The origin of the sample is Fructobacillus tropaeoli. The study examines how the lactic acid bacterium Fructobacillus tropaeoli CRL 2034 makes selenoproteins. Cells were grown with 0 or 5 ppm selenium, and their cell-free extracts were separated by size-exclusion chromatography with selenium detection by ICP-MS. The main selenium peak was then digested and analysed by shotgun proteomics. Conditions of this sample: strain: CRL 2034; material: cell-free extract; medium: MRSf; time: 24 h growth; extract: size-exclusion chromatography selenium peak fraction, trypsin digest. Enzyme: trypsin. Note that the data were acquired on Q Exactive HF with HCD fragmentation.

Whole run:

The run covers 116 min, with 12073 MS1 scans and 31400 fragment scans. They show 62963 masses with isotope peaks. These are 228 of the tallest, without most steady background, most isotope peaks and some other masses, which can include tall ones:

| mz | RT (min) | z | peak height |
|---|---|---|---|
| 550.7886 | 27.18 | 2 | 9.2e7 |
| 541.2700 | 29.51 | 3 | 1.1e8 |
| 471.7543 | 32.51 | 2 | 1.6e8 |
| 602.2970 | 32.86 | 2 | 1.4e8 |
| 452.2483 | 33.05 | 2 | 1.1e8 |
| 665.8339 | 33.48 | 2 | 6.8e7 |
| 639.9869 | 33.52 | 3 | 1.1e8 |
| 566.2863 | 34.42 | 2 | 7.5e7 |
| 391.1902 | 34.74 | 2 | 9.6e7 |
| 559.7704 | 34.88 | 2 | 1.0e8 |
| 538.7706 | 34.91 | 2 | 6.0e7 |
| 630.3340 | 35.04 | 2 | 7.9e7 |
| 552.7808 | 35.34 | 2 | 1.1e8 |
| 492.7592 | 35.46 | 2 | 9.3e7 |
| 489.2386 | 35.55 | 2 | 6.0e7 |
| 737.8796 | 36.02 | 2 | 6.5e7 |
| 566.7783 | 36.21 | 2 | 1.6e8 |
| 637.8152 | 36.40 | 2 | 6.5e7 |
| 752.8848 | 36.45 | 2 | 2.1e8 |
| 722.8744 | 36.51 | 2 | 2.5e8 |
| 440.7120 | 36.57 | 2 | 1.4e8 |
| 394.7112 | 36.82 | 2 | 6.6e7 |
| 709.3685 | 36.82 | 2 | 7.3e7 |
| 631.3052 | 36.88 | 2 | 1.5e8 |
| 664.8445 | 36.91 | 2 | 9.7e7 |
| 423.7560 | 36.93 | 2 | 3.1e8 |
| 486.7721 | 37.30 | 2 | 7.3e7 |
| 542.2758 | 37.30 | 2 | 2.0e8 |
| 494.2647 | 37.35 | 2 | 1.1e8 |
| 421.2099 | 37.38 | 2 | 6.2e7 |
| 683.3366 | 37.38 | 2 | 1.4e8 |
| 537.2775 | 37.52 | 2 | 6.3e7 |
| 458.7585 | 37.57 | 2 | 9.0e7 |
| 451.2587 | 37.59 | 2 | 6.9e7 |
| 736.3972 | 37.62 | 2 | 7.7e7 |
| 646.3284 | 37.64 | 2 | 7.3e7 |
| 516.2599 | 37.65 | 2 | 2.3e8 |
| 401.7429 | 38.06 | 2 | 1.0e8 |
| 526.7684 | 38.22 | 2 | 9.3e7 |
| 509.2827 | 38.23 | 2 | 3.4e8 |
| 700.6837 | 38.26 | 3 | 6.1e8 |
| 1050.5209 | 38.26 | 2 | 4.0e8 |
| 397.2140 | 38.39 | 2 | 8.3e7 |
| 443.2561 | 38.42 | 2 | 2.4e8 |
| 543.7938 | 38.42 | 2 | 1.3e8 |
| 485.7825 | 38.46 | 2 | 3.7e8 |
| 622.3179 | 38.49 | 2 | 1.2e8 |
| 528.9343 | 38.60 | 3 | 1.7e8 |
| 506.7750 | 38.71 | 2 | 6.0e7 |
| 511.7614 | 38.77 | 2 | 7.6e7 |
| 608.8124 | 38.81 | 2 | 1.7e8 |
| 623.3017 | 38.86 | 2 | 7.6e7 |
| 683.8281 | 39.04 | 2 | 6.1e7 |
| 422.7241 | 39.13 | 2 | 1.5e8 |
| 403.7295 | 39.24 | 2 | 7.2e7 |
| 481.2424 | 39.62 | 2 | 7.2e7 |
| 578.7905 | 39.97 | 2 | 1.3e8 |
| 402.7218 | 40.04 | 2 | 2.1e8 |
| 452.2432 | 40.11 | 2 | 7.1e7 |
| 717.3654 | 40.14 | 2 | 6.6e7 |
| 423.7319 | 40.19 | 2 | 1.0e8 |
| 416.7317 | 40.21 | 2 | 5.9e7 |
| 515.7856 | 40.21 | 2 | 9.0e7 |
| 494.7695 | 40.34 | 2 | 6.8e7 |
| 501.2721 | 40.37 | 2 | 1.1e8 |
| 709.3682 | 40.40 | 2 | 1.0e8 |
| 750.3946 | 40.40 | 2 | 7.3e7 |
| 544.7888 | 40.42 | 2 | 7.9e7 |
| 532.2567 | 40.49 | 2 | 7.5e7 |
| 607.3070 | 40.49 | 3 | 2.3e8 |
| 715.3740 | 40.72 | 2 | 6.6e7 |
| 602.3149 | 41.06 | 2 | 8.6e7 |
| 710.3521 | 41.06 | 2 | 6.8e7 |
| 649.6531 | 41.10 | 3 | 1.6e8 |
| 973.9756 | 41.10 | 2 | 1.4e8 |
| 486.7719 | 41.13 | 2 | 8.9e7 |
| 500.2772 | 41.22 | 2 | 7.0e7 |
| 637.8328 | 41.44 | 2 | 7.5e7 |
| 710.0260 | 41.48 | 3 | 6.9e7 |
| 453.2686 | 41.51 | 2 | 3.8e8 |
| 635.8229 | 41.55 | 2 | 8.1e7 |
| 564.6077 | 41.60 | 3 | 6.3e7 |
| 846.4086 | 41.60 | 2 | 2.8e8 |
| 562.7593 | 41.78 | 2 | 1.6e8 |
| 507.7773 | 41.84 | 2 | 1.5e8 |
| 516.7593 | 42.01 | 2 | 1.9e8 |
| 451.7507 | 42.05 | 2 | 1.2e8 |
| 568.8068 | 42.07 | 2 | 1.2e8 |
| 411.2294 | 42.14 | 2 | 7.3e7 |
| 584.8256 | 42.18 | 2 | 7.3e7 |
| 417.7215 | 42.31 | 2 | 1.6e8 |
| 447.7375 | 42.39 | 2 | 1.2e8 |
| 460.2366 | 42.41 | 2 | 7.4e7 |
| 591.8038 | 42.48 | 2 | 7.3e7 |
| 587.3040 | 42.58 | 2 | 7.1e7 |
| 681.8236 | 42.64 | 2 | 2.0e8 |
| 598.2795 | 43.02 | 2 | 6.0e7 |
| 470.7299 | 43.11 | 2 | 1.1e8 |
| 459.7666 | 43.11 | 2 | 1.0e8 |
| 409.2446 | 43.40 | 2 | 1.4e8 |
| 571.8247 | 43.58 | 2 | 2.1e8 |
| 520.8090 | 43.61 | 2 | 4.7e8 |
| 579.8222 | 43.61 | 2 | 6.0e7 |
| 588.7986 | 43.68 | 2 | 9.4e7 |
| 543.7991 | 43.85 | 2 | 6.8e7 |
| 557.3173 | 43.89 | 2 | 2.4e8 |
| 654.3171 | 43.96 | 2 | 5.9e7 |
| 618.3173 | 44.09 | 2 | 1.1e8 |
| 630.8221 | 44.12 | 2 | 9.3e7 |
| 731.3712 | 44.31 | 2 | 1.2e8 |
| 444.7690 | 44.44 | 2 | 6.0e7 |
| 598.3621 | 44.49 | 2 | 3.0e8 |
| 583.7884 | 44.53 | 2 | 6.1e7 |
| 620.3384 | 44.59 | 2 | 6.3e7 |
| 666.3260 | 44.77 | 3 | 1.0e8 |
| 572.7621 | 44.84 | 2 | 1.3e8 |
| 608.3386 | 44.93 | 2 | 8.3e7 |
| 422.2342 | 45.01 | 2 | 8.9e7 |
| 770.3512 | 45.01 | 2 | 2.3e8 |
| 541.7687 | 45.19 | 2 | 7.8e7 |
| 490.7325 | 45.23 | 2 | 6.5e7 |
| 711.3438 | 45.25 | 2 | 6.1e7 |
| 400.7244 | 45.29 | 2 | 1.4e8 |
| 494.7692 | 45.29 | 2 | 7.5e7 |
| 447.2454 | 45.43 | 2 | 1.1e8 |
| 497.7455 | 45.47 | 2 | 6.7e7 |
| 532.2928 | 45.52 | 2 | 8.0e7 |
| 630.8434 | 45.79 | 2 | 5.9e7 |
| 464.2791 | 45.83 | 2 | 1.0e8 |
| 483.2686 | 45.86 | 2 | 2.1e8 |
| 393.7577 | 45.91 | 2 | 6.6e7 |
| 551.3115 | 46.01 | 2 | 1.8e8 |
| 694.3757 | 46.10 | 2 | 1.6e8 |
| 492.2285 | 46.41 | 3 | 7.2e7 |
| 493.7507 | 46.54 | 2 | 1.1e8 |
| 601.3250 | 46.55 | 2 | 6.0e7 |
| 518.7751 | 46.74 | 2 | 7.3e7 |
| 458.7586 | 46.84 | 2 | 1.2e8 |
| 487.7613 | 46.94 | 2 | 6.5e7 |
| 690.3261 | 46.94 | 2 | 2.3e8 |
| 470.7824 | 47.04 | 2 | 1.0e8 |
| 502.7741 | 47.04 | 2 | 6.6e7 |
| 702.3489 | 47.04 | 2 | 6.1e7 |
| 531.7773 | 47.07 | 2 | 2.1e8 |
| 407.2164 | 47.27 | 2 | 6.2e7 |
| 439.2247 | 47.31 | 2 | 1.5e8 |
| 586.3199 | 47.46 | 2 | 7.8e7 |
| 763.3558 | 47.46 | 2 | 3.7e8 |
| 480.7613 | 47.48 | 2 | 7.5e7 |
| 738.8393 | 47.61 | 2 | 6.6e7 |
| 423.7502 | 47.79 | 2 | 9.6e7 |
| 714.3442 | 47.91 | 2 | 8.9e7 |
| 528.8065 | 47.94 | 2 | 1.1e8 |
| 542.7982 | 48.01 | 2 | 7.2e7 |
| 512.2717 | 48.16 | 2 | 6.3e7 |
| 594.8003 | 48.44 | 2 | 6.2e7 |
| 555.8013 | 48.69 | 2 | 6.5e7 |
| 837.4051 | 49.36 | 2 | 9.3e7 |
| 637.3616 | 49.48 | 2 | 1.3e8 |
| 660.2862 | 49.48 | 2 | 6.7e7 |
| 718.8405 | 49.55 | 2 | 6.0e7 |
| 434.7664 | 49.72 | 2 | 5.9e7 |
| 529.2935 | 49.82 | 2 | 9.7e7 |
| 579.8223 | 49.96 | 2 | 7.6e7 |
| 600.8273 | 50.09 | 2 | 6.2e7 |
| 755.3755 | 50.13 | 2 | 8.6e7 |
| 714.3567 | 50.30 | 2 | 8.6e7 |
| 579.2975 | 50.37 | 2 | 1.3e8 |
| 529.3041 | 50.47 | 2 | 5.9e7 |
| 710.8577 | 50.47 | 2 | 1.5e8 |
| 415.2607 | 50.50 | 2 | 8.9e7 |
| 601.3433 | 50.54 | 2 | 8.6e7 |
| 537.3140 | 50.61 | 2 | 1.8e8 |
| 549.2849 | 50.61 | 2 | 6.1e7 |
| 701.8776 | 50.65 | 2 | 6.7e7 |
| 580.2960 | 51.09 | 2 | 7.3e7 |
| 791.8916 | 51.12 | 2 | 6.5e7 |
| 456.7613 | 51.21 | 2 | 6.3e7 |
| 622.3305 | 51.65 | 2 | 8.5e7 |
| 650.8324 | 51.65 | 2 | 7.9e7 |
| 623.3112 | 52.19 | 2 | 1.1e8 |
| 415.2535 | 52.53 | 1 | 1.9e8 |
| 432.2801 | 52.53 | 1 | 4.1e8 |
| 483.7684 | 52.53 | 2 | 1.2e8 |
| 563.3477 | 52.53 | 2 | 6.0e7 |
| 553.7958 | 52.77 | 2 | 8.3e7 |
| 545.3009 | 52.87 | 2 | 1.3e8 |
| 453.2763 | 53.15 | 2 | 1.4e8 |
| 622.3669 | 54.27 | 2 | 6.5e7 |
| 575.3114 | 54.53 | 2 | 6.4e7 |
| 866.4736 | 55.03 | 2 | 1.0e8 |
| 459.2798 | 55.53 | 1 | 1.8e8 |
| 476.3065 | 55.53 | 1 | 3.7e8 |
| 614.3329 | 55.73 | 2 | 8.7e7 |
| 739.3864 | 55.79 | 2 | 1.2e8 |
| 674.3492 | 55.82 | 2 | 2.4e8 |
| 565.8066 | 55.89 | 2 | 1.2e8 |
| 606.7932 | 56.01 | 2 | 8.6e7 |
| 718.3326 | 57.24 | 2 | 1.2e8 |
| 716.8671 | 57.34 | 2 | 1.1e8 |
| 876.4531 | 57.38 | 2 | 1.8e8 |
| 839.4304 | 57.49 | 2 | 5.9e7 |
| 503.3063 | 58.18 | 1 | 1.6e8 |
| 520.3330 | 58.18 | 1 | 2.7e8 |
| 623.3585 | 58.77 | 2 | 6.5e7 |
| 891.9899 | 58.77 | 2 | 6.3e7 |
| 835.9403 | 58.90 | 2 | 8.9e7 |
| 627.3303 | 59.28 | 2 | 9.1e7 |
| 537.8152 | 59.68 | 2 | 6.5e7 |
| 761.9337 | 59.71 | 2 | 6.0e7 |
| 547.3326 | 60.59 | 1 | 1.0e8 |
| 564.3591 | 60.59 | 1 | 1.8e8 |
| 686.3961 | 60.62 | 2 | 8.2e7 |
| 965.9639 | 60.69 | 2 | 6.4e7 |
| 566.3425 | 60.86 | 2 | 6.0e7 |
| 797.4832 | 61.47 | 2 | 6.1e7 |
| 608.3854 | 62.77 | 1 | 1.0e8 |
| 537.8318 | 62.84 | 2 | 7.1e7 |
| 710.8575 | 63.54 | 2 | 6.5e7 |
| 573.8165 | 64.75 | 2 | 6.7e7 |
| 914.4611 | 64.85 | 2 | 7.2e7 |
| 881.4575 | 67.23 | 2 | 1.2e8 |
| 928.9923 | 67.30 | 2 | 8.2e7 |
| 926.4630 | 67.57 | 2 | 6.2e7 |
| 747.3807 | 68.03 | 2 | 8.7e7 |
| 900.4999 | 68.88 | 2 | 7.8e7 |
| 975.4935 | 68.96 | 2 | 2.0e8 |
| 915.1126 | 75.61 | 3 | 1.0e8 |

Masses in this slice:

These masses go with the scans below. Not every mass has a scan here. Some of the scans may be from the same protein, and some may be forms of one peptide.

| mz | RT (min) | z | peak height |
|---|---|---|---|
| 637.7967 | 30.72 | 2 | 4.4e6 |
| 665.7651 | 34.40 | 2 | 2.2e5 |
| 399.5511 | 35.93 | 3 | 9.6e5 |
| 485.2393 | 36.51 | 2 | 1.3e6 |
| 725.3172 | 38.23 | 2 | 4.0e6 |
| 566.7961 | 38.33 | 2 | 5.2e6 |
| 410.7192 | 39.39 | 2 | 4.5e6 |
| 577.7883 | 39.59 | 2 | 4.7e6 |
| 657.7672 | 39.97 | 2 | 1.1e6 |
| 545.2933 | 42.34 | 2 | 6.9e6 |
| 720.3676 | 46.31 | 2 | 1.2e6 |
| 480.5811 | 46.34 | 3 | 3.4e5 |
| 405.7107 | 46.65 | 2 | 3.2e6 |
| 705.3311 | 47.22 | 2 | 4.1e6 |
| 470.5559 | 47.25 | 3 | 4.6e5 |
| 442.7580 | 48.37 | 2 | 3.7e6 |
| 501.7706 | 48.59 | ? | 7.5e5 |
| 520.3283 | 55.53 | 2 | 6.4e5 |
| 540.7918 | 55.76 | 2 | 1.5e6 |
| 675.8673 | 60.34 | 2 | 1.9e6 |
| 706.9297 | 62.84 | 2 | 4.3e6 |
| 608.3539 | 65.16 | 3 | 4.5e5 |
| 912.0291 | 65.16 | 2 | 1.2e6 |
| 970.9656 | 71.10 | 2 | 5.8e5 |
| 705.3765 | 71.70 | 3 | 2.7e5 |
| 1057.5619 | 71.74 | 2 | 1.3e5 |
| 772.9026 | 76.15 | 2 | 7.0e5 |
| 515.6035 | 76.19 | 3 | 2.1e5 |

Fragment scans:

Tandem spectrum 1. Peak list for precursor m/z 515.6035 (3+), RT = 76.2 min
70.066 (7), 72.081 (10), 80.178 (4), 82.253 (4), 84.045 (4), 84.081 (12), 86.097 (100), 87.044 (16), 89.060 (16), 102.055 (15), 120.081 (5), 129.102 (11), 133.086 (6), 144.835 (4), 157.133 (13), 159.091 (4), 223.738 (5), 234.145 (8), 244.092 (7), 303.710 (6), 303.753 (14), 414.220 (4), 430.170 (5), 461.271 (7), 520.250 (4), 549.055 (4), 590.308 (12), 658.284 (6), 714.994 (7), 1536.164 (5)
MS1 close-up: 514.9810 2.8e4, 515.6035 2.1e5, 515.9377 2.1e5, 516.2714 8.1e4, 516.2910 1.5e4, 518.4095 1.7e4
Candidate: QDWVELAIENLSK
Confidence: 0.99
Source protein: DNA helicase IV (HelD) (R53137_KAKDMLNK_00975, A0ABM9MW83)
Explained peaks:
70.066 7 none
72.081 10 immonium V
80.178 4 none
82.253 4 none
84.045 4 immonium E-H2O
84.081 12 immonium K-NH3
86.097 100 immonium L/I
87.044 16 none
89.060 16 none
102.055 15 immonium E
120.081 5 none
129.102 11 y1-H2O
133.086 6 none
144.835 4 none
157.133 13 none
159.091 4 immonium W
223.738 5 none
234.145 8 y2
244.092 7 b2
303.710 6 none
303.753 14 none
414.220 4 none
430.170 5 b3
461.271 7 y4
520.250 4 none
549.055 4 none
590.308 12 y5
658.284 6 b5
714.994 7 none
1536.164 5 none

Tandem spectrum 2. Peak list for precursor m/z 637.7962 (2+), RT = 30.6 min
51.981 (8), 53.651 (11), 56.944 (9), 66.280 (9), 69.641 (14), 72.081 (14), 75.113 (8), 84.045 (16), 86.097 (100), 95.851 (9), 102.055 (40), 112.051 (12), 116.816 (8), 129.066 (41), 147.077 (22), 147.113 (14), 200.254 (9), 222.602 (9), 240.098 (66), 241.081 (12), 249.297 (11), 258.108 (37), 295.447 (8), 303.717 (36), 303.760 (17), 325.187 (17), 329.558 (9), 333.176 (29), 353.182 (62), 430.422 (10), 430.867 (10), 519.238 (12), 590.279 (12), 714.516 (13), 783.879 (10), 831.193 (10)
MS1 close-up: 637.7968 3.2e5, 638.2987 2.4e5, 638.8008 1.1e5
Candidate: EQLAENAADGEK
Confidence: 0.90
Source protein: DNA helicase IV (HelD) (R53137_KAKDMLNK_00975, A0ABM9MW83)
Explained peaks:
51.981 8 none
53.651 11 none
56.944 9 none
66.280 9 none
69.641 14 none
72.081 14 none
75.113 8 none
84.045 16 immonium E-H2O
86.097 100 immonium L/I
95.851 9 none
102.055 40 a1
112.051 12 none
116.816 8 none
129.066 41 none
147.077 22 none
147.113 14 y1
200.254 9 none
222.602 9 none
240.098 66 b2-H2O
241.081 12 b2-NH3
249.297 11 none
258.108 37 b2
295.447 8 none
303.717 36 none
303.760 17 none
325.187 17 none
329.558 9 none
333.176 29 y3
353.182 62 b3-H2O
430.422 10 none
430.867 10 none
519.238 12 y5
590.279 12 y6
714.516 13 none
783.879 10 none
831.193 10 none

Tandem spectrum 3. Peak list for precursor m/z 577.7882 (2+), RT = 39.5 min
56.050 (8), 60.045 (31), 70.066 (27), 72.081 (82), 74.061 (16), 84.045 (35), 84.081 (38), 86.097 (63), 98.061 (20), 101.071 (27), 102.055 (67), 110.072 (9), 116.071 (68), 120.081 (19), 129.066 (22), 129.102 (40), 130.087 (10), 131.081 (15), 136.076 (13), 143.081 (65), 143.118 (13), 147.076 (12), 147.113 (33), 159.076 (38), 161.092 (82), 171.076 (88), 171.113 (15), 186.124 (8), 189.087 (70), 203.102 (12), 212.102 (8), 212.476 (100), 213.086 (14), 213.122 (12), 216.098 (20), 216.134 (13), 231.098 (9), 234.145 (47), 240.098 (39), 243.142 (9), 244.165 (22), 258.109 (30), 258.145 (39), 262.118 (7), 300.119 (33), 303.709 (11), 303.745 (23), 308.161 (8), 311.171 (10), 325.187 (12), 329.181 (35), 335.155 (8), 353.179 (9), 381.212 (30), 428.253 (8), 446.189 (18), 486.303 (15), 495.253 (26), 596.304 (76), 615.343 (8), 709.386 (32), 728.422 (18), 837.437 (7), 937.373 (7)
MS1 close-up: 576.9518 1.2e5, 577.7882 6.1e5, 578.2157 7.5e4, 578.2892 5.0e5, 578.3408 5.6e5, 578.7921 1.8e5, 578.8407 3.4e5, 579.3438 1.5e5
Candidate: STEQITNFSK
Confidence: 0.99
Source protein: DNA helicase IV (HelD) (R53137_KAKDMLNK_00975, A0ABM9MW83)
Explained peaks:
56.050 8 none
60.045 31 a1
70.066 27 none
72.081 82 none
74.061 16 immonium T
84.045 35 immonium E-H2O
84.081 38 immonium K-NH3
86.097 63 immonium L/I
98.061 20 none
101.071 27 immonium Q
102.055 67 immonium E
110.072 9 none
116.071 68 none
120.081 19 immonium F
129.066 22 none
129.102 40 y1-H2O
130.087 10 y1-NH3
131.081 15 none
136.076 13 none
143.081 65 none
143.118 13 none
147.076 12 none
147.113 33 y1
159.076 38 none
161.092 82 a2
171.076 88 b2-H2O
171.113 15 none
186.124 8 none
189.087 70 b2
203.102 12 none
212.102 8 none
212.476 100 none
213.086 14 none
213.122 12 none
216.098 20 none
216.134 13 y2-H2O
231.098 9 none
234.145 47 y2
240.098 39 none
243.142 9 none
244.165 22 none
258.109 30 none
258.145 39 none
262.118 7 none
300.119 33 b3-H2O
303.709 11 none
303.745 23 none
308.161 8 none
311.171 10 internal ITN-H2O
325.187 12 none
329.181 35 internal ITN
335.155 8 none
353.179 9 none
381.212 30 y3
428.253 8 none
446.189 18 b4
486.303 15 none
495.253 26 y4
596.304 76 y5
615.343 8 none
709.386 32 y6
728.422 18 none
837.437 7 y7
937.373 7 none

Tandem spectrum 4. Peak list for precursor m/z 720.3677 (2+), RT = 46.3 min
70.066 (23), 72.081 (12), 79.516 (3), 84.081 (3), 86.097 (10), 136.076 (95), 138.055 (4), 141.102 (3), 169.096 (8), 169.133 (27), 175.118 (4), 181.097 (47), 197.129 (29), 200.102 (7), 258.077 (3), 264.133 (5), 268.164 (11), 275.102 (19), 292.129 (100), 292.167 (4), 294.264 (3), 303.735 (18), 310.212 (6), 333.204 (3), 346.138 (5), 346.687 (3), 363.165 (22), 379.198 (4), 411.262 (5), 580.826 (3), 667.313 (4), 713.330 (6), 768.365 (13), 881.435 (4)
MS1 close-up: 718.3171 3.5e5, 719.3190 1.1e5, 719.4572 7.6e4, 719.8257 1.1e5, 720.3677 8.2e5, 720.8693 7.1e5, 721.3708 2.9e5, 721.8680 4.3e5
Candidate: YQAPVITTYNNR
Confidence: 0.99
Source protein: Dihydropteroate synthase (R53137_KAKDMLNK_01159, A0ABN9Z079)
Explained peaks:
70.066 23 immonium P
72.081 12 immonium V
79.516 3 none
84.081 3 none
86.097 10 immonium L/I
136.076 95 immonium Y
138.055 4 none
141.102 3 internal AP-CO
169.096 8 internal AP
169.133 27 internal PV-CO
175.118 4 y1
181.097 47 none
197.129 29 internal PV
200.102 7 internal QA
258.077 3 none
264.133 5 a2
268.164 11 internal APV
275.102 19 b2-NH3
292.129 100 b2
292.167 4 none
294.264 3 none
303.735 18 none
310.212 6 internal PVI
333.204 3 none
346.138 5 b3-NH3
346.687 3 none
363.165 22 b3
379.198 4 none
411.262 5 internal PVIT
580.826 3 none
667.313 4 y5
713.330 6 none
768.365 13 y6
881.435 4 y7

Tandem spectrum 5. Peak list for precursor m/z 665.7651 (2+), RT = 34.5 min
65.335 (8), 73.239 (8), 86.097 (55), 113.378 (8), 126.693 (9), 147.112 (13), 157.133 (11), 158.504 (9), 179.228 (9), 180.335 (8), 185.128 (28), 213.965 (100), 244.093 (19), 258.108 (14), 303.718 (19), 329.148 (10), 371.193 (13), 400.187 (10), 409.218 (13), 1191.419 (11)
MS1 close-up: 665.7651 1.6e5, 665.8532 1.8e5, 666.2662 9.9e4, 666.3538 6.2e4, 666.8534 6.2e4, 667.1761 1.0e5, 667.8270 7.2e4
Candidate: AGDM[Oxidation]SADEEFSR
Confidence: 0.60
Source protein: Dihydropteroate synthase (R53137_KAKDMLNK_01159, A0ABN9Z079), if the peptide is right
Explained peaks:
65.335 8 none
73.239 8 none
86.097 55 none
113.378 8 none
126.693 9 none
147.112 13 none
157.133 11 none
158.504 9 none
179.228 9 none
180.335 8 none
185.128 28 none
213.965 100 none
244.093 19 b3
258.108 14 none
303.718 19 none
329.148 10 none
371.193 13 none
400.187 10 none
409.218 13 y3
1191.419 11 none

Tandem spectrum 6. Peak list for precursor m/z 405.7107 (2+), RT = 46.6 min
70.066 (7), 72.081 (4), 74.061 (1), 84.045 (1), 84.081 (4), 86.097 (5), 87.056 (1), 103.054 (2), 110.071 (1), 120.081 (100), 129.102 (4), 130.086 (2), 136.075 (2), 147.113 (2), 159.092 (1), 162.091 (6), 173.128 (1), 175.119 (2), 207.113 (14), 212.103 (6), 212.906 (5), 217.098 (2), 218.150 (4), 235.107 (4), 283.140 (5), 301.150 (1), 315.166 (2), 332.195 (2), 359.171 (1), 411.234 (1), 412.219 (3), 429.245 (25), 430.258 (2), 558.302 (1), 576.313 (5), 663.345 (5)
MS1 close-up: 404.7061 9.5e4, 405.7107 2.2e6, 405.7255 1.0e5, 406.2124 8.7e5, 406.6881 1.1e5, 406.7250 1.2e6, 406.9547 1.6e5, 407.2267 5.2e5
Candidate: FSFPNAK
Confidence: 0.99
Source protein: DNA helicase IV (HelD) (R53137_KAKDMLNK_00975, A0ABM9MW83)
Explained peaks:
70.066 7 immonium P
72.081 4 none
74.061 1 none
84.045 1 none
84.081 4 immonium K-NH3
86.097 5 none
87.056 1 immonium N
103.054 2 none
110.071 1 none
120.081 100 immonium F
129.102 4 y1-H2O
130.086 2 y1-NH3
136.075 2 none
147.113 2 y1
159.092 1 none
162.091 6 none
173.128 1 none
175.119 2 none
207.113 14 a2
212.103 6 internal PN
212.906 5 none
217.098 2 b2-H2O
218.150 4 y2
235.107 4 b2
283.140 5 internal PNA
301.150 1 none
315.166 2 y3-NH3
332.195 2 y3
359.171 1 internal FPN
411.234 1 y4-H2O
412.219 3 y4-NH3
429.245 25 y4
430.258 2 none
558.302 1 none
576.313 5 y5
663.345 5 y6

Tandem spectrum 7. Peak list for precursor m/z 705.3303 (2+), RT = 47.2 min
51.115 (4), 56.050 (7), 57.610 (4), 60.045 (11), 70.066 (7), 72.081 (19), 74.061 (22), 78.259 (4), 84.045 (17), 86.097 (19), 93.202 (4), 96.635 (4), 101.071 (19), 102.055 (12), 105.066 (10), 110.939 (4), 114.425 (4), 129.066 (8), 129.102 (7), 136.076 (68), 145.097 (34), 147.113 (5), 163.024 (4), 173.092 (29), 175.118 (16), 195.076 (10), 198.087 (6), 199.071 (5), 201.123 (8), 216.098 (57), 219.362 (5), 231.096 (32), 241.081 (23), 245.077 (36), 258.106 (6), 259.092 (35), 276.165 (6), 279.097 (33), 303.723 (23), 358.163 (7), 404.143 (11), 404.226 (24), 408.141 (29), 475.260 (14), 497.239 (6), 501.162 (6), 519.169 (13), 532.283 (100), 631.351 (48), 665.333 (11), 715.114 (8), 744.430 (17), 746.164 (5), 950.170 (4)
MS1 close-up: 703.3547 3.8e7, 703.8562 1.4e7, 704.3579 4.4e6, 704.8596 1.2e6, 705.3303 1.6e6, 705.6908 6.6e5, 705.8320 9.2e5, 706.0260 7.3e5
Candidate: EEYDELVGAGATR
Confidence: 0.99
Source protein: DNA helicase IV (HelD) (R53137_KAKDMLNK_00975, A0ABM9MW83)
Explained peaks:
51.115 4 none
56.050 7 none
57.610 4 none
60.045 11 none
70.066 7 none
72.081 19 immonium V
74.061 22 immonium T
78.259 4 none
84.045 17 immonium E-H2O
86.097 19 immonium L/I
93.202 4 none
96.635 4 none
101.071 19 internal GA-CO
102.055 12 a1
105.066 10 none
110.939 4 none
114.425 4 none
129.066 8 internal GA
129.102 7 none
136.076 68 immonium Y
145.097 34 internal AT-CO
147.113 5 none
163.024 4 none
173.092 29 internal AT
175.118 16 y1
195.076 10 none
198.087 6 none
199.071 5 none
201.123 8 none
216.098 57 none
219.362 5 none
231.096 32 a2
241.081 23 b2-H2O
245.077 36 internal DE
258.106 6 none
259.092 35 b2
276.165 6 y2
279.097 33 internal YD
303.723 23 none
358.163 7 internal DEL
404.143 11 b3-H2O
404.226 24 y4
408.141 29 internal EYD
475.260 14 y5
497.239 6 none
501.162 6 none
519.169 13 b4-H2O
532.283 100 y6
631.351 48 y7
665.333 11 none
715.114 8 none
744.430 17 y8
746.164 5 none
950.170 4 none

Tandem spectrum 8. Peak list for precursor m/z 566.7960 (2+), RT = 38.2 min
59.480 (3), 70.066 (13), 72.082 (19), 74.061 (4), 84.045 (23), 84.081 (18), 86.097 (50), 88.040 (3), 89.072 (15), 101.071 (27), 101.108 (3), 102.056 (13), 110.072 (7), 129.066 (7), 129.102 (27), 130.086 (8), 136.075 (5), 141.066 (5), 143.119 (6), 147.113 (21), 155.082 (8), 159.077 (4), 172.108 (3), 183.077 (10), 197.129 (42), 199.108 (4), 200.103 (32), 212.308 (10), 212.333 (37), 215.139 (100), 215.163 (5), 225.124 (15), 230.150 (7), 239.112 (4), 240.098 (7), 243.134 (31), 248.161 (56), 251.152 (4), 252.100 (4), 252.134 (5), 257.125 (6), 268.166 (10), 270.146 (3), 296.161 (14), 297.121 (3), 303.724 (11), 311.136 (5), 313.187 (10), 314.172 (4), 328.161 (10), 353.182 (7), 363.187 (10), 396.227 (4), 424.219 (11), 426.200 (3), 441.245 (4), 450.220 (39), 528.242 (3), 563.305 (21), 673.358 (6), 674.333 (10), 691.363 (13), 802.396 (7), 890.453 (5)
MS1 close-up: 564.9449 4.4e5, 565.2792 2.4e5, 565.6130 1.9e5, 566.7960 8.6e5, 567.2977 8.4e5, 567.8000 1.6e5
Candidate: ELAQQLSDTK
Confidence: 0.99
Source protein: DNA helicase IV (HelD) (R53137_KAKDMLNK_00975, A0ABM9MW83)
Explained peaks:
59.480 3 none
70.066 13 none
72.082 19 none
74.061 4 immonium T
84.045 23 immonium E-H2O
84.081 18 immonium K-NH3
86.097 50 immonium L/I
88.040 3 immonium D
89.072 15 none
101.071 27 immonium Q
101.108 3 immonium K
102.056 13 a1
110.072 7 none
129.066 7 none
129.102 27 y1-H2O
130.086 8 y1-NH3
136.075 5 none
141.066 5 none
143.119 6 none
147.113 21 y1
155.082 8 none
159.077 4 none
172.108 3 internal AQ-CO
183.077 10 none
197.129 42 none
199.108 4 none
200.103 32 internal AQ
212.308 10 none
212.333 37 none
215.139 100 a2
215.163 5 none
225.124 15 b2-H2O
230.150 7 y2-H2O
239.112 4 none
240.098 7 none
243.134 31 b2
248.161 56 y2
251.152 4 none
252.100 4 none
252.134 5 none
257.125 6 internal QQ
268.166 10 none
270.146 3 none
296.161 14 b3-H2O
297.121 3 none
303.724 11 none
311.136 5 none
313.187 10 internal LAQ
314.172 4 b3
328.161 10 internal AQQ
353.182 7 none
363.187 10 y3
396.227 4 none
424.219 11 b4-H2O
426.200 3 none
441.245 4 internal LAQQ
450.220 39 y4
528.242 3 none
563.305 21 y5
673.358 6 y6-H2O
674.333 10 y6-NH3
691.363 13 y6
802.396 7 y7-NH3
890.453 5 y8

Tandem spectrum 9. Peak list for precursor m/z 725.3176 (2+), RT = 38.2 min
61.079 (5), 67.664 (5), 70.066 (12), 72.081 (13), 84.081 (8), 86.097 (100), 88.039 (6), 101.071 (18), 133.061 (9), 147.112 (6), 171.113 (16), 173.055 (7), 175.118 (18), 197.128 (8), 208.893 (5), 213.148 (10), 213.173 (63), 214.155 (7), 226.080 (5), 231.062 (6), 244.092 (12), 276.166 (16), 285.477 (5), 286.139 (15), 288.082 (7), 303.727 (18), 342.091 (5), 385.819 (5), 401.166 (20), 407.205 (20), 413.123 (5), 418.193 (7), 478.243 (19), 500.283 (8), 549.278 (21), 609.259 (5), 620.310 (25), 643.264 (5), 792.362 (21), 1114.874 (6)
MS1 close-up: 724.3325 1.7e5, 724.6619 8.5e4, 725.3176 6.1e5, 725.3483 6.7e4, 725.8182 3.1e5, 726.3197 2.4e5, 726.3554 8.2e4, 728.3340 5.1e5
Candidate: LGDDQEGDAAAMTR
Confidence: 0.99
Source protein: DNA helicase IV (HelD) (R53137_KAKDMLNK_00975, A0ABM9MW83)
Explained peaks:
61.079 5 none
67.664 5 none
70.066 12 none
72.081 13 none
84.081 8 none
86.097 100 immonium L/I
88.039 6 immonium D
101.071 18 immonium Q
133.061 9 none
147.112 6 none
171.113 16 b2
173.055 7 internal GD
175.118 18 y1
197.128 8 none
208.893 5 none
213.148 10 none
213.173 63 none
214.155 7 none
226.080 5 none
231.062 6 internal DD
244.092 12 internal DQ
276.166 16 y2
285.477 5 none
286.139 15 b3
288.082 7 internal GDD
303.727 18 none
342.091 5 none
385.819 5 none
401.166 20 b4
407.205 20 y3
413.123 5 none
418.193 7 none
478.243 19 y4
500.283 8 none
549.278 21 y5
609.259 5 none
620.310 25 y6
643.264 5 none
792.362 21 y8
1114.874 6 none

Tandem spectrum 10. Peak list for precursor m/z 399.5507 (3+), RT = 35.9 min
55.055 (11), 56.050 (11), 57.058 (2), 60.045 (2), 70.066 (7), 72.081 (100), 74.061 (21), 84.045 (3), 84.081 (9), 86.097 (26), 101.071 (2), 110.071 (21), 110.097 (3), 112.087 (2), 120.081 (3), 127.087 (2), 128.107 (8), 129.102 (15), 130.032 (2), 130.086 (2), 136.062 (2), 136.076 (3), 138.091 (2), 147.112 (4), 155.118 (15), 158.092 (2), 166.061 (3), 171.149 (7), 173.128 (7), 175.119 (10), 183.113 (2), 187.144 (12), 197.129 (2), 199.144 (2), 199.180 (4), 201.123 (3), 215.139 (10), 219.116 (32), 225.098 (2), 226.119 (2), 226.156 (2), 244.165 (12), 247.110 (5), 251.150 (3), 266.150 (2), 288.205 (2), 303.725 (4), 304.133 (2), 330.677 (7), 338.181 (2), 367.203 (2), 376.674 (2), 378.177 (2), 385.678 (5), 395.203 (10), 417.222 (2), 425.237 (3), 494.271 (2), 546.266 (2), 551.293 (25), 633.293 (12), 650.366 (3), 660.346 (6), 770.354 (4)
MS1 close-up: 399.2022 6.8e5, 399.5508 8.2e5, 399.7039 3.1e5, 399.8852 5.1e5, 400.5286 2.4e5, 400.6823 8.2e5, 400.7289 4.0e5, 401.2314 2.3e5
Candidate: VTLIHSENQR
Confidence: 0.99
Source protein: DNA helicase IV (HelD) (R53137_KAKDMLNK_00975, A0ABM9MW83)
Explained peaks:
55.055 11 none
56.050 11 none
57.058 2 none
60.045 2 immonium S
70.066 7 none
72.081 100 immonium V
74.061 21 immonium T
84.045 3 immonium E-H2O
84.081 9 none
86.097 26 immonium L/I
101.071 2 immonium Q
110.071 21 immonium H
110.097 3 none
112.087 2 immonium R-NH3
120.081 3 none
127.087 2 none
128.107 8 none
129.102 15 none
130.032 2 none
130.086 2 none
136.062 2 none
136.076 3 none
138.091 2 none
147.112 4 none
155.118 15 none
158.092 2 y1-NH3
166.061 3 none
171.149 7 none
173.128 7 a2
175.119 10 y1
183.113 2 b2-H2O
187.144 12 internal TL-CO
197.129 2 internal TL-H2O
199.144 2 none
199.180 4 none
201.123 3 b2
215.139 10 internal TL
219.116 32 none
225.098 2 internal HS
226.119 2 none
226.156 2 none
244.165 12 none
247.110 5 none
251.150 3 internal IH
266.150 2 none
288.205 2 none
303.725 4 none
304.133 2 none
330.677 7 none
338.181 2 internal IHS
367.203 2 none
376.674 2 y6-H2O 2+
378.177 2 none
385.678 5 y6 2+
395.203 10 none
417.222 2 y3
425.237 3 none
494.271 2 none
546.266 2 y4
551.293 25 none
633.293 12 y5
650.366 3 none
660.346 6 none
770.354 4 y6

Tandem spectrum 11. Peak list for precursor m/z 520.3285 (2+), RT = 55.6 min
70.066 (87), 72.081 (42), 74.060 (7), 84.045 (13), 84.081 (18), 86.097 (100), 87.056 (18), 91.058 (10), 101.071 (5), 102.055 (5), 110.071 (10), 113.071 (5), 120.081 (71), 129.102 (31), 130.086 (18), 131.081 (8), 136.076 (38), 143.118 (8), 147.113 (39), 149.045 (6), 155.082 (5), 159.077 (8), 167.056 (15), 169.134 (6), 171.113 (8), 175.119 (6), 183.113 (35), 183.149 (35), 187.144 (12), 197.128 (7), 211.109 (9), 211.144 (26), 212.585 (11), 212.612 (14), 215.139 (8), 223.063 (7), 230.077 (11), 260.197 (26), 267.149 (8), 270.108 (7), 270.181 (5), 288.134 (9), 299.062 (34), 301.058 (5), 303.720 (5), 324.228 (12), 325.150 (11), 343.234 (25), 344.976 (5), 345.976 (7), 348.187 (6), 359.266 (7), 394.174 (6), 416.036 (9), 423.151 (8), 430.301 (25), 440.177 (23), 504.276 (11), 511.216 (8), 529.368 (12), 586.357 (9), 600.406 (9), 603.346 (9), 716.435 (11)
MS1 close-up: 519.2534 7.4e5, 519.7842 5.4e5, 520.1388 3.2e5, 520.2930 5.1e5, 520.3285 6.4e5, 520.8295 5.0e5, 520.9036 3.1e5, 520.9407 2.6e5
Candidate: LPILVGVSNK
Confidence: 0.99
Source protein: Dihydropteroate synthase (R53137_KAKDMLNK_01159, A0ABN9Z079)
Explained peaks:
70.066 87 immonium P
72.081 42 immonium V
74.060 7 none
84.045 13 none
84.081 18 immonium K-NH3
86.097 100 immonium L/I
87.056 18 immonium N
91.058 10 none
101.071 5 none
102.055 5 none
110.071 10 none
113.071 5 none
120.081 71 none
129.102 31 y1-H2O
130.086 18 y1-NH3
131.081 8 none
136.076 38 none
143.118 8 none
147.113 39 y1
149.045 6 none
155.082 5 none
159.077 8 none
167.056 15 none
169.134 6 none
171.113 8 none
175.119 6 none
183.113 35 none
183.149 35 a2
187.144 12 none
197.128 7 none
211.109 9 none
211.144 26 b2
212.585 11 none
212.612 14 none
215.139 8 none
223.063 7 none
230.077 11 none
260.197 26 none
267.149 8 none
270.108 7 none
270.181 5 internal LVG
288.134 9 none
299.062 34 none
301.058 5 none
303.720 5 none
324.228 12 b3
325.150 11 none
343.234 25 none
344.976 5 none
345.976 7 none
348.187 6 y3
359.266 7 none
394.174 6 none
416.036 9 none
423.151 8 none
430.301 25 none
440.177 23 none
504.276 11 y5
511.216 8 none
529.368 12 none
586.357 9 none
600.406 9 none
603.346 9 y6
716.435 11 y7

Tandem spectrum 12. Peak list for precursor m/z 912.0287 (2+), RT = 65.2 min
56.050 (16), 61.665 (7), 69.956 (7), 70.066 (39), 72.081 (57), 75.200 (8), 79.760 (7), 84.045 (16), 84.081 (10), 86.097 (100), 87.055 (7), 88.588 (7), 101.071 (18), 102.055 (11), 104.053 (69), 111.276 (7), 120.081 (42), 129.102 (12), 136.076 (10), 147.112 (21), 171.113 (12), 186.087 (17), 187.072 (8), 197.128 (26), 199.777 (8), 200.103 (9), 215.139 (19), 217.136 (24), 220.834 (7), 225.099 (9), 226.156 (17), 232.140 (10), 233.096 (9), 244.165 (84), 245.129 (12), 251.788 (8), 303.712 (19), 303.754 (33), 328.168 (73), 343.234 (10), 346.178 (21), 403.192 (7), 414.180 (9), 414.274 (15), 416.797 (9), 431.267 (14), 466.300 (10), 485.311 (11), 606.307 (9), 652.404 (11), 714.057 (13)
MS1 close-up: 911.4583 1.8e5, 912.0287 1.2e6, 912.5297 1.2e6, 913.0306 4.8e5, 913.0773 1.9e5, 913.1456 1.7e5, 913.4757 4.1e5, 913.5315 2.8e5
Candidate: LTMIGQGQVSPLIAAVPK
Confidence: 0.90
Source protein: DNA helicase IV (HelD) (R53137_KAKDMLNK_00975, A0ABM9MW83)
Explained peaks:
56.050 16 none
61.665 7 none
69.956 7 none
70.066 39 immonium P
72.081 57 immonium V
75.200 8 none
79.760 7 none
84.045 16 immonium Q-NH3
84.081 10 immonium K-NH3
86.097 100 immonium L/I
87.055 7 none
88.588 7 none
101.071 18 immonium Q
102.055 11 none
104.053 69 immonium M
111.276 7 none
120.081 42 none
129.102 12 y1-H2O
136.076 10 none
147.112 21 y1
171.113 12 internal IG
186.087 17 internal GQ
187.072 8 none
197.128 26 b2-H2O
199.777 8 none
200.103 9 none
215.139 19 b2
217.136 24 none
220.834 7 none
225.099 9 none
226.156 17 y2-H2O
232.140 10 none
233.096 9 internal TM
244.165 84 y2
245.129 12 none
251.788 8 none
303.712 19 none
303.754 33 none
328.168 73 b3-H2O
343.234 10 y3
346.178 21 b3
403.192 7 none
414.180 9 none
414.274 15 y4
416.797 9 none
431.267 14 none
466.300 10 internal PLIAA
485.311 11 y5
606.307 9 none
652.404 11 none
714.057 13 none

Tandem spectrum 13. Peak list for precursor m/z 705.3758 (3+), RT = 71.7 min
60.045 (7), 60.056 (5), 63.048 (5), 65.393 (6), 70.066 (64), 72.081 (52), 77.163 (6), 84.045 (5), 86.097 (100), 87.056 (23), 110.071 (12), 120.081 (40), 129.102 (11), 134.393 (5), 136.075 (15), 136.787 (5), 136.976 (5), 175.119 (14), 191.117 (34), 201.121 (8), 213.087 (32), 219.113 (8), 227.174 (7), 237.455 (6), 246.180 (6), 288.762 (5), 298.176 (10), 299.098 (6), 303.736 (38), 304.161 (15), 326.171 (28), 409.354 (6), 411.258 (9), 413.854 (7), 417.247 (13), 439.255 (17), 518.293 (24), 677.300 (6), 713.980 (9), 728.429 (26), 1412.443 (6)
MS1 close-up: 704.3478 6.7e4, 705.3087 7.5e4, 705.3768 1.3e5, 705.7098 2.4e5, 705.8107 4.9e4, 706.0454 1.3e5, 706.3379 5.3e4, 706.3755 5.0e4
Candidate: AFPDIILSVDSNNPITIER
Confidence: 0.90
Source protein: Dihydropteroate synthase (R53137_KAKDMLNK_01159, A0ABN9Z079)
Explained peaks:
60.045 7 immonium S
60.056 5 none
63.048 5 none
65.393 6 none
70.066 64 immonium P
72.081 52 immonium V
77.163 6 none
84.045 5 immonium E-H2O
86.097 100 immonium L/I
87.056 23 immonium N
110.071 12 none
120.081 40 immonium F
129.102 11 none
134.393 5 none
136.075 15 none
136.787 5 none
136.976 5 none
175.119 14 y1
191.117 34 a2
201.121 8 none
213.087 32 internal PD
219.113 8 b2
227.174 7 internal II
237.455 6 none
246.180 6 none
288.762 5 none
298.176 10 none
299.098 6 none
303.736 38 none
304.161 15 y2
326.171 28 internal PDI
409.354 6 none
411.258 9 none
413.854 7 none
417.247 13 y3
439.255 17 internal PDII
518.293 24 y4
677.300 6 none
713.980 9 none
728.429 26 y6
1412.443 6 none

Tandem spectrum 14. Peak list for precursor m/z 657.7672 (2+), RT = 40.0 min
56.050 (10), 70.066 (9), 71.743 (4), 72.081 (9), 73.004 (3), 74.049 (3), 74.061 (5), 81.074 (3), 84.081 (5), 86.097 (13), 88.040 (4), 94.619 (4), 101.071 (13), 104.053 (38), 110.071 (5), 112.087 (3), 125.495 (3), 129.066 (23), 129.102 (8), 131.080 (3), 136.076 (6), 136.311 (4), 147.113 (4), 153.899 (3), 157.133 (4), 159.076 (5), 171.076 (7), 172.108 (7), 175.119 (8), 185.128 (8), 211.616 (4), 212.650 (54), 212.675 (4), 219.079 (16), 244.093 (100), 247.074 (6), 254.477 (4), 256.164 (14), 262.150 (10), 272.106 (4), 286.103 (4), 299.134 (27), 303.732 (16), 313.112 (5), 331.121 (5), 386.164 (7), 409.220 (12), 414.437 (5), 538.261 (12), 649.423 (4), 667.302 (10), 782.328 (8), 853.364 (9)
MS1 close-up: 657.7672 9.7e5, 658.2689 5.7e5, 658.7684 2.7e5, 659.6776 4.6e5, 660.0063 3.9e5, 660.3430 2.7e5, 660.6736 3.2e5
Candidate: AGDMSADEEFSR
Confidence: 0.99
Source protein: Dihydropteroate synthase (R53137_KAKDMLNK_01159, A0ABN9Z079)
Explained peaks:
56.050 10 none
70.066 9 none
71.743 4 none
72.081 9 none
73.004 3 none
74.049 3 none
74.061 5 none
81.074 3 none
84.081 5 none
86.097 13 none
88.040 4 immonium D
94.619 4 none
101.071 13 a2
104.053 38 immonium M
110.071 5 none
112.087 3 immonium R-NH3
125.495 3 none
129.066 23 b2
129.102 8 none
131.080 3 internal SA-CO
136.076 6 none
136.311 4 none
147.113 4 none
153.899 3 none
157.133 4 none
159.076 5 internal SA
171.076 7 none
172.108 7 none
175.119 8 y1
185.128 8 none
211.616 4 none
212.650 54 none
212.675 4 none
219.079 16 internal MS
244.093 100 b3
247.074 6 internal DM
254.477 4 none
256.164 14 none
262.150 10 y2
272.106 4 none
286.103 4 none
299.134 27 none
303.732 16 none
313.112 5 none
331.121 5 none
386.164 7 none
409.220 12 y3
414.437 5 none
538.261 12 y4
649.423 4 none
667.302 10 y5
782.328 8 y6
853.364 9 y7

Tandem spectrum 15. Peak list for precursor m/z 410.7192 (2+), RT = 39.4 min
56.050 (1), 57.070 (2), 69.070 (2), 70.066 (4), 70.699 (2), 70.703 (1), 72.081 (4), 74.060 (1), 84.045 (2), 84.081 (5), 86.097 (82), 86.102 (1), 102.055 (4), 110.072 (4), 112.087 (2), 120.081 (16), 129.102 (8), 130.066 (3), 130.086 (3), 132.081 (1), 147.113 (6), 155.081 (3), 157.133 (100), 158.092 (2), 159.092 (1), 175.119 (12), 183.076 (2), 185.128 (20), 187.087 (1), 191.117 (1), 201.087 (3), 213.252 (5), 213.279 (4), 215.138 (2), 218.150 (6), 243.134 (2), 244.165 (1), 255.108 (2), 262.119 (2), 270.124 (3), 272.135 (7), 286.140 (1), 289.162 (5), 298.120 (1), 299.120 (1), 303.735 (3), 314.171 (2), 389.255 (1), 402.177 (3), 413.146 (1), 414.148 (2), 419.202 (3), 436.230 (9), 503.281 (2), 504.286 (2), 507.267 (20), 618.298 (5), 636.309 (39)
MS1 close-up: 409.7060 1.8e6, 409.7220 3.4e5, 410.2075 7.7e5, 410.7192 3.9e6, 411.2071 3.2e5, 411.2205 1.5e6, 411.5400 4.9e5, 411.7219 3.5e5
Candidate: AIEAFNR
Confidence: 0.99
Source protein: DNA helicase IV (HelD) (R53137_KAKDMLNK_00975, A0ABM9MW83)
Explained peaks:
56.050 1 none
57.070 2 none
69.070 2 none
70.066 4 none
70.699 2 none
70.703 1 none
72.081 4 none
74.060 1 none
84.045 2 immonium E-H2O
84.081 5 none
86.097 82 immonium L/I
86.102 1 none
102.055 4 immonium E
110.072 4 none
112.087 2 immonium R-NH3
120.081 16 immonium F
129.102 8 none
130.066 3 none
130.086 3 none
132.081 1 none
147.113 6 none
155.081 3 none
157.133 100 a2
158.092 2 y1-NH3
159.092 1 none
175.119 12 y1
183.076 2 internal EA-H2O
185.128 20 b2
187.087 1 none
191.117 1 none
201.087 3 internal EA
213.252 5 none
213.279 4 none
215.138 2 internal IE-CO
218.150 6 none
243.134 2 internal IE
244.165 1 none
255.108 2 none
262.119 2 internal FN
270.124 3 none
272.135 7 y2-NH3
286.140 1 none
289.162 5 y2
298.120 1 none
299.120 1 none
303.735 3 none
314.171 2 b3
389.255 1 none
402.177 3 none
413.146 1 none
414.148 2 none
419.202 3 y3-NH3
436.230 9 y3
503.281 2 none
504.286 2 none
507.267 20 y4
618.298 5 y5-H2O
636.309 39 y5

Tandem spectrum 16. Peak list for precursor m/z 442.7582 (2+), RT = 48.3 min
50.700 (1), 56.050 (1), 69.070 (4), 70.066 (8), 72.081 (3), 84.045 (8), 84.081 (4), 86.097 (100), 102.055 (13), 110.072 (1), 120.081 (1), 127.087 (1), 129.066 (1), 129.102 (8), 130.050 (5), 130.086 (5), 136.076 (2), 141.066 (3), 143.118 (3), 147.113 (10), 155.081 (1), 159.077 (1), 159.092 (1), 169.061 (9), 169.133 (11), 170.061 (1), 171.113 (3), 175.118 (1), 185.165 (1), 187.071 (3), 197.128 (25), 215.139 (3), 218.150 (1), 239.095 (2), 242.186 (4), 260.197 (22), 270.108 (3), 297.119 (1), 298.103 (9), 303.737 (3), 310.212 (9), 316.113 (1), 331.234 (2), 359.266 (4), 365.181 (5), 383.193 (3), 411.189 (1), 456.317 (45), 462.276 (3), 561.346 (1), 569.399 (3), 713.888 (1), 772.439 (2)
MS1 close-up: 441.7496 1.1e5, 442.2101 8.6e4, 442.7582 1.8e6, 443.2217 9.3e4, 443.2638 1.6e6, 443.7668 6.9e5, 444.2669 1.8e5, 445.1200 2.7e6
Candidate: EGEIPVLK
Confidence: 0.99
Source protein: DNA helicase IV (HelD) (R53137_KAKDMLNK_00975, A0ABM9MW83)
Explained peaks:
50.700 1 none
56.050 1 none
69.070 4 none
70.066 8 immonium P
72.081 3 immonium V
84.045 8 immonium E-H2O
84.081 4 immonium K-NH3
86.097 100 immonium L/I
102.055 13 a1
110.072 1 none
120.081 1 none
127.087 1 none
129.066 1 none
129.102 8 y1-H2O
130.050 5 none
130.086 5 y1-NH3
136.076 2 none
141.066 3 none
143.118 3 none
147.113 10 y1
155.081 1 none
159.077 1 a2
159.092 1 none
169.061 9 b2-H2O
169.133 11 internal PV-CO
170.061 1 none
171.113 3 none
175.118 1 none
185.165 1 none
187.071 3 b2
197.128 25 internal PV
215.139 3 none
218.150 1 none
239.095 2 none
242.186 4 y2-H2O
260.197 22 y2
270.108 3 none
297.119 1 none
298.103 9 b3-H2O
303.737 3 none
310.212 9 internal IPV
316.113 1 b3
331.234 2 none
359.266 4 y3
365.181 5 none
383.193 3 none
411.189 1 b4-H2O
456.317 45 y4
462.276 3 none
561.346 1 none
569.399 3 y5
713.888 1 none
772.439 2 none

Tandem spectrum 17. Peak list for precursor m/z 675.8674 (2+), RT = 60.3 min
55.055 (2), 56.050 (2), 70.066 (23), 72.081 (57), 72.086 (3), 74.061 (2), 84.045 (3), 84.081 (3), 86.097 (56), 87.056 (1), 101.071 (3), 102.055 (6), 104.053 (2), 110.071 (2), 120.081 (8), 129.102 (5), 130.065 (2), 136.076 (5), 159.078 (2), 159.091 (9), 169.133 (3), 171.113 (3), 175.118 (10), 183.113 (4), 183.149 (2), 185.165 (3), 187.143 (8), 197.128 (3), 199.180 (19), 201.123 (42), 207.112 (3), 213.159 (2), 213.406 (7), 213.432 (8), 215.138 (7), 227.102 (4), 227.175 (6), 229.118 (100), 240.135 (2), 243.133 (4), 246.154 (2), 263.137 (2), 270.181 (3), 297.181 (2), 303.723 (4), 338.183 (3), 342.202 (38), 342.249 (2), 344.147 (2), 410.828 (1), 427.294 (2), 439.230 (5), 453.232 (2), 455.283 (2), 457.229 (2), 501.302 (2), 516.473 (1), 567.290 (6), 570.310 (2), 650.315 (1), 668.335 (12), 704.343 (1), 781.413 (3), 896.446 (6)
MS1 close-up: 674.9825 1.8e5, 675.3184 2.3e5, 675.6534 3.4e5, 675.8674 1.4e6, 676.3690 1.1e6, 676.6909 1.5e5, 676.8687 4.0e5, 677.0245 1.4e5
Candidate: VELIDLTQTYR
Confidence: 0.99
Source protein: DNA helicase IV (HelD) (R53137_KAKDMLNK_00975, A0ABM9MW83)
Explained peaks:
55.055 2 none
56.050 2 none
70.066 23 none
72.081 57 immonium V
72.086 3 none
74.061 2 immonium T
84.045 3 immonium E-H2O
84.081 3 none
86.097 56 immonium L/I
87.056 1 none
101.071 3 immonium Q
102.055 6 immonium E
104.053 2 none
110.071 2 none
120.081 8 none
129.102 5 none
130.065 2 none
136.076 5 immonium Y
159.078 2 none
159.091 9 none
169.133 3 none
171.113 3 none
175.118 10 y1
183.113 4 none
183.149 2 none
185.165 3 none
187.143 8 internal LT-CO
197.128 3 internal LT-H2O
199.180 19 internal LI-CO
201.123 42 a2
207.112 3 none
213.159 2 none
213.406 7 none
213.432 8 none
215.138 7 internal LT
227.102 4 none
227.175 6 internal LI
229.118 100 b2
240.135 2 none
243.133 4 internal EL
246.154 2 none
263.137 2 none
270.181 3 none
297.181 2 none
303.723 4 none
338.183 3 y2
342.202 38 b3
342.249 2 none
344.147 2 none
410.828 1 none
427.294 2 none
439.230 5 y3
453.232 2 none
455.283 2 b4
457.229 2 none
501.302 2 none
516.473 1 none
567.290 6 y4
570.310 2 b5
650.315 1 none
668.335 12 y5
704.343 1 none
781.413 3 y6
896.446 6 y7

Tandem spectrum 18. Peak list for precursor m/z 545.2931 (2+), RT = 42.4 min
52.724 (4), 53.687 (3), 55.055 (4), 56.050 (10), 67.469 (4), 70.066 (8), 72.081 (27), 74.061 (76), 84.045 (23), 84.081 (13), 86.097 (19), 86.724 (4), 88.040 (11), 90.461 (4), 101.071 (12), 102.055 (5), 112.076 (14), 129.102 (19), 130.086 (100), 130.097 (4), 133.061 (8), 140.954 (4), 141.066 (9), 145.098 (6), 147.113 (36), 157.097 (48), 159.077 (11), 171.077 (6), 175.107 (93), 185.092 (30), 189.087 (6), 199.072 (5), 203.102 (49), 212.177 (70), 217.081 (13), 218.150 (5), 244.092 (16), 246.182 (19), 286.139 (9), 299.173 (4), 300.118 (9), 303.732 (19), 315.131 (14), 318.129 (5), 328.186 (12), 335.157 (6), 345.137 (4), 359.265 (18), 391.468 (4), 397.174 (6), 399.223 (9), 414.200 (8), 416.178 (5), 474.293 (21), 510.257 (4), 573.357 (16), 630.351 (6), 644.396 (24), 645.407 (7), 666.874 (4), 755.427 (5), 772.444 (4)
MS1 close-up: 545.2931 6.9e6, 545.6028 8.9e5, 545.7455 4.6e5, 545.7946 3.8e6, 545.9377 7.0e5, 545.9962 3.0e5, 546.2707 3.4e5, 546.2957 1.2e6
Candidate: TTDQAVDLVK
Confidence: 0.99
Source protein: DNA helicase IV (HelD) (R53137_KAKDMLNK_00975, A0ABM9MW83)
Explained peaks:
52.724 4 none
53.687 3 none
55.055 4 none
56.050 10 none
67.469 4 none
70.066 8 none
72.081 27 immonium V
74.061 76 a1
84.045 23 immonium Q-NH3
84.081 13 immonium K-NH3
86.097 19 immonium L/I
86.724 4 none
88.040 11 immonium D
90.461 4 none
101.071 12 immonium Q
102.055 5 none
112.076 14 none
129.102 19 y1-H2O
130.086 100 y1-NH3
130.097 4 none
133.061 8 none
140.954 4 none
141.066 9 none
145.098 6 none
147.113 36 y1
157.097 48 none
159.077 11 none
171.077 6 none
175.107 93 a2
185.092 30 b2-H2O
189.087 6 internal TD-CO
199.072 5 internal TD-H2O
203.102 49 b2
212.177 70 none
217.081 13 internal TD
218.150 5 none
244.092 16 internal DQ
246.182 19 y2
286.139 9 internal AVD
299.173 4 internal QAV
300.118 9 b3-H2O
303.732 19 none
315.131 14 internal DQA
318.129 5 b3
328.186 12 internal VDL
335.157 6 none
345.137 4 internal TDQ
359.265 18 y3
391.468 4 none
397.174 6 none
399.223 9 internal AVDL
414.200 8 internal DQAV
416.178 5 internal TDQA
474.293 21 y4
510.257 4 none
573.357 16 y5
630.351 6 none
644.396 24 y6
645.407 7 none
666.874 4 none
755.427 5 y7-NH3
772.444 4 y7

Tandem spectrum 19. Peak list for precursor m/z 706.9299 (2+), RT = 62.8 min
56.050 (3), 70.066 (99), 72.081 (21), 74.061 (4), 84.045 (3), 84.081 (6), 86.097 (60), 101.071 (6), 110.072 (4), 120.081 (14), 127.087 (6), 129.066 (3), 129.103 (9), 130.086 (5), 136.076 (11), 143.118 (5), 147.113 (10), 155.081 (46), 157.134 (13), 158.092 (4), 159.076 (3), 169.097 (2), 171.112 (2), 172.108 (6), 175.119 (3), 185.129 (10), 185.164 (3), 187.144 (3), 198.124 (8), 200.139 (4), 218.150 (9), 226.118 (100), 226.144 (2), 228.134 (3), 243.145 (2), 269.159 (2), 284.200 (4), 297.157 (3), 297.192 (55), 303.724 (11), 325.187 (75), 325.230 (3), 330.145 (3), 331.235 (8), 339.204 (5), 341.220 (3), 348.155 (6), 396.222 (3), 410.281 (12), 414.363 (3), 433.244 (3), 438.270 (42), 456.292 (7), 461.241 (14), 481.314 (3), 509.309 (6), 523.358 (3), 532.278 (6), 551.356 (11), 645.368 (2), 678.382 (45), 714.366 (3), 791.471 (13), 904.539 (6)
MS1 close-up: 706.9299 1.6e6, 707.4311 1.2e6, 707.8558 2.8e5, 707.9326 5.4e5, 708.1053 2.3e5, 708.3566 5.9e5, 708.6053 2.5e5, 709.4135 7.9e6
Candidate: LAPGAVIIPSYLAK
Confidence: 0.98
Source protein: DNA helicase IV (HelD) (R53137_KAKDMLNK_00975, A0ABM9MW83)
Explained peaks:
56.050 3 none
70.066 99 immonium P
72.081 21 immonium V
74.061 4 none
84.045 3 none
84.081 6 immonium K-NH3
86.097 60 immonium L/I
101.071 6 none
110.072 4 none
120.081 14 none
127.087 6 none
129.066 3 none
129.103 9 y1-H2O
130.086 5 y1-NH3
136.076 11 immonium Y
143.118 5 none
147.113 10 y1
155.081 46 none
157.134 13 a2
158.092 4 none
159.076 3 none
169.097 2 none
171.112 2 none
172.108 6 none
175.119 3 none
185.129 10 b2
185.164 3 none
187.144 3 none
198.124 8 none
200.139 4 y2-H2O
218.150 9 y2
226.118 100 internal APG
226.144 2 none
228.134 3 internal GAV
243.145 2 none
269.159 2 none
284.200 4 internal AVI
297.157 3 internal APGA
297.192 55 none
303.724 11 none
325.187 75 internal PGAV
325.230 3 none
330.145 3 internal PSY-H2O
331.235 8 y3
339.204 5 b4
341.220 3 internal GAVI
348.155 6 internal PSY
396.222 3 none
410.281 12 none
414.363 3 none
433.244 3 none
438.270 42 internal PGAVI
456.292 7 none
461.241 14 internal IPSY
481.314 3 a6
509.309 6 b6
523.358 3 none
532.278 6 internal PSYLA
551.356 11 internal PGAVII
645.368 2 none
678.382 45 y6
714.366 3 none
791.471 13 y7
904.539 6 none

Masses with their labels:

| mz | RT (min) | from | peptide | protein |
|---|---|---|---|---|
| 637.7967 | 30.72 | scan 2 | EQLAENAADGEK | DNA helicase IV (HelD) (A0ABM9MW83) |
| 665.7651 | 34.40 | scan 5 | AGDM[Oxidation]SADEEFSR (uncertain) | Dihydropteroate synthase (A0ABN9Z079), if the peptide is right |
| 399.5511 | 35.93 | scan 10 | VTLIHSENQR | DNA helicase IV (HelD) (A0ABM9MW83) |
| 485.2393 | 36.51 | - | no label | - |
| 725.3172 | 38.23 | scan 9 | LGDDQEGDAAAMTR | DNA helicase IV (HelD) (A0ABM9MW83) |
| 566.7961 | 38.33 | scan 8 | ELAQQLSDTK | DNA helicase IV (HelD) (A0ABM9MW83) |
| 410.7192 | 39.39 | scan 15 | AIEAFNR | DNA helicase IV (HelD) (A0ABM9MW83) |
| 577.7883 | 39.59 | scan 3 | STEQITNFSK | DNA helicase IV (HelD) (A0ABM9MW83) |
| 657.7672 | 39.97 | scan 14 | AGDMSADEEFSR | Dihydropteroate synthase (A0ABN9Z079) |
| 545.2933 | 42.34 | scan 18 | TTDQAVDLVK | DNA helicase IV (HelD) (A0ABM9MW83) |
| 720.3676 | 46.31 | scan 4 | YQAPVITTYNNR | Dihydropteroate synthase (A0ABN9Z079) |
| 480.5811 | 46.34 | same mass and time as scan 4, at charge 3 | YQAPVITTYNNR | Dihydropteroate synthase (A0ABN9Z079) |
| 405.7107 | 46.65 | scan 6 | FSFPNAK | DNA helicase IV (HelD) (A0ABM9MW83) |
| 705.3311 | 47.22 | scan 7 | EEYDELVGAGATR | DNA helicase IV (HelD) (A0ABM9MW83) |
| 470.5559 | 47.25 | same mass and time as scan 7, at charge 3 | EEYDELVGAGATR | DNA helicase IV (HelD) (A0ABM9MW83) |
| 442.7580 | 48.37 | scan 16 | EGEIPVLK | DNA helicase IV (HelD) (A0ABM9MW83) |
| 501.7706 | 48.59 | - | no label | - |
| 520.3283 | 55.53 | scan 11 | LPILVGVSNK | Dihydropteroate synthase (A0ABN9Z079) |
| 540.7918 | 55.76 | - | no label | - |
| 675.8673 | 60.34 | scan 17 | VELIDLTQTYR | DNA helicase IV (HelD) (A0ABM9MW83) |
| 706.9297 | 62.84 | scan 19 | LAPGAVIIPSYLAK | DNA helicase IV (HelD) (A0ABM9MW83) |
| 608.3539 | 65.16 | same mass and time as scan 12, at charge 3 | LTMIGQGQVSPLIAAVPK | DNA helicase IV (HelD) (A0ABM9MW83) |
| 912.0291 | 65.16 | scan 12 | LTMIGQGQVSPLIAAVPK | DNA helicase IV (HelD) (A0ABM9MW83) |
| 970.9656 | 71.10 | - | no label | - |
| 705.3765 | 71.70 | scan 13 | AFPDIILSVDSNNPITIER | Dihydropteroate synthase (A0ABN9Z079) |
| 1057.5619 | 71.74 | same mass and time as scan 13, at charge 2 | AFPDIILSVDSNNPITIER | Dihydropteroate synthase (A0ABN9Z079) |
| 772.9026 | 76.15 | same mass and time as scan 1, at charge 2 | QDWVELAIENLSK | DNA helicase IV (HelD) (A0ABM9MW83) |
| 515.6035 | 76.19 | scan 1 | QDWVELAIENLSK | DNA helicase IV (HelD) (A0ABM9MW83) |

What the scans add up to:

- Scans 1, 2, 3, 6, 7, 8, 9, 10, 12, 15, 16, 17, 18 and 19: 14 peptides of DNA helicase IV (HelD) (R53137_KAKDMLNK_00975, A0ABM9MW83). These scans cover residues 401-440, 575-581, 614-634, 642-656, 660-681, 694-727 and 764-781 of its 789 residues.
- Scans 4, 11, 13 and 14: 4 peptides of Dihydropteroate synthase (R53137_KAKDMLNK_01159, A0ABN9Z079). These scans cover residues 154-165, 176-194, 221-232 and 303-312 of its 365 residues. Scan 5 may belong here too.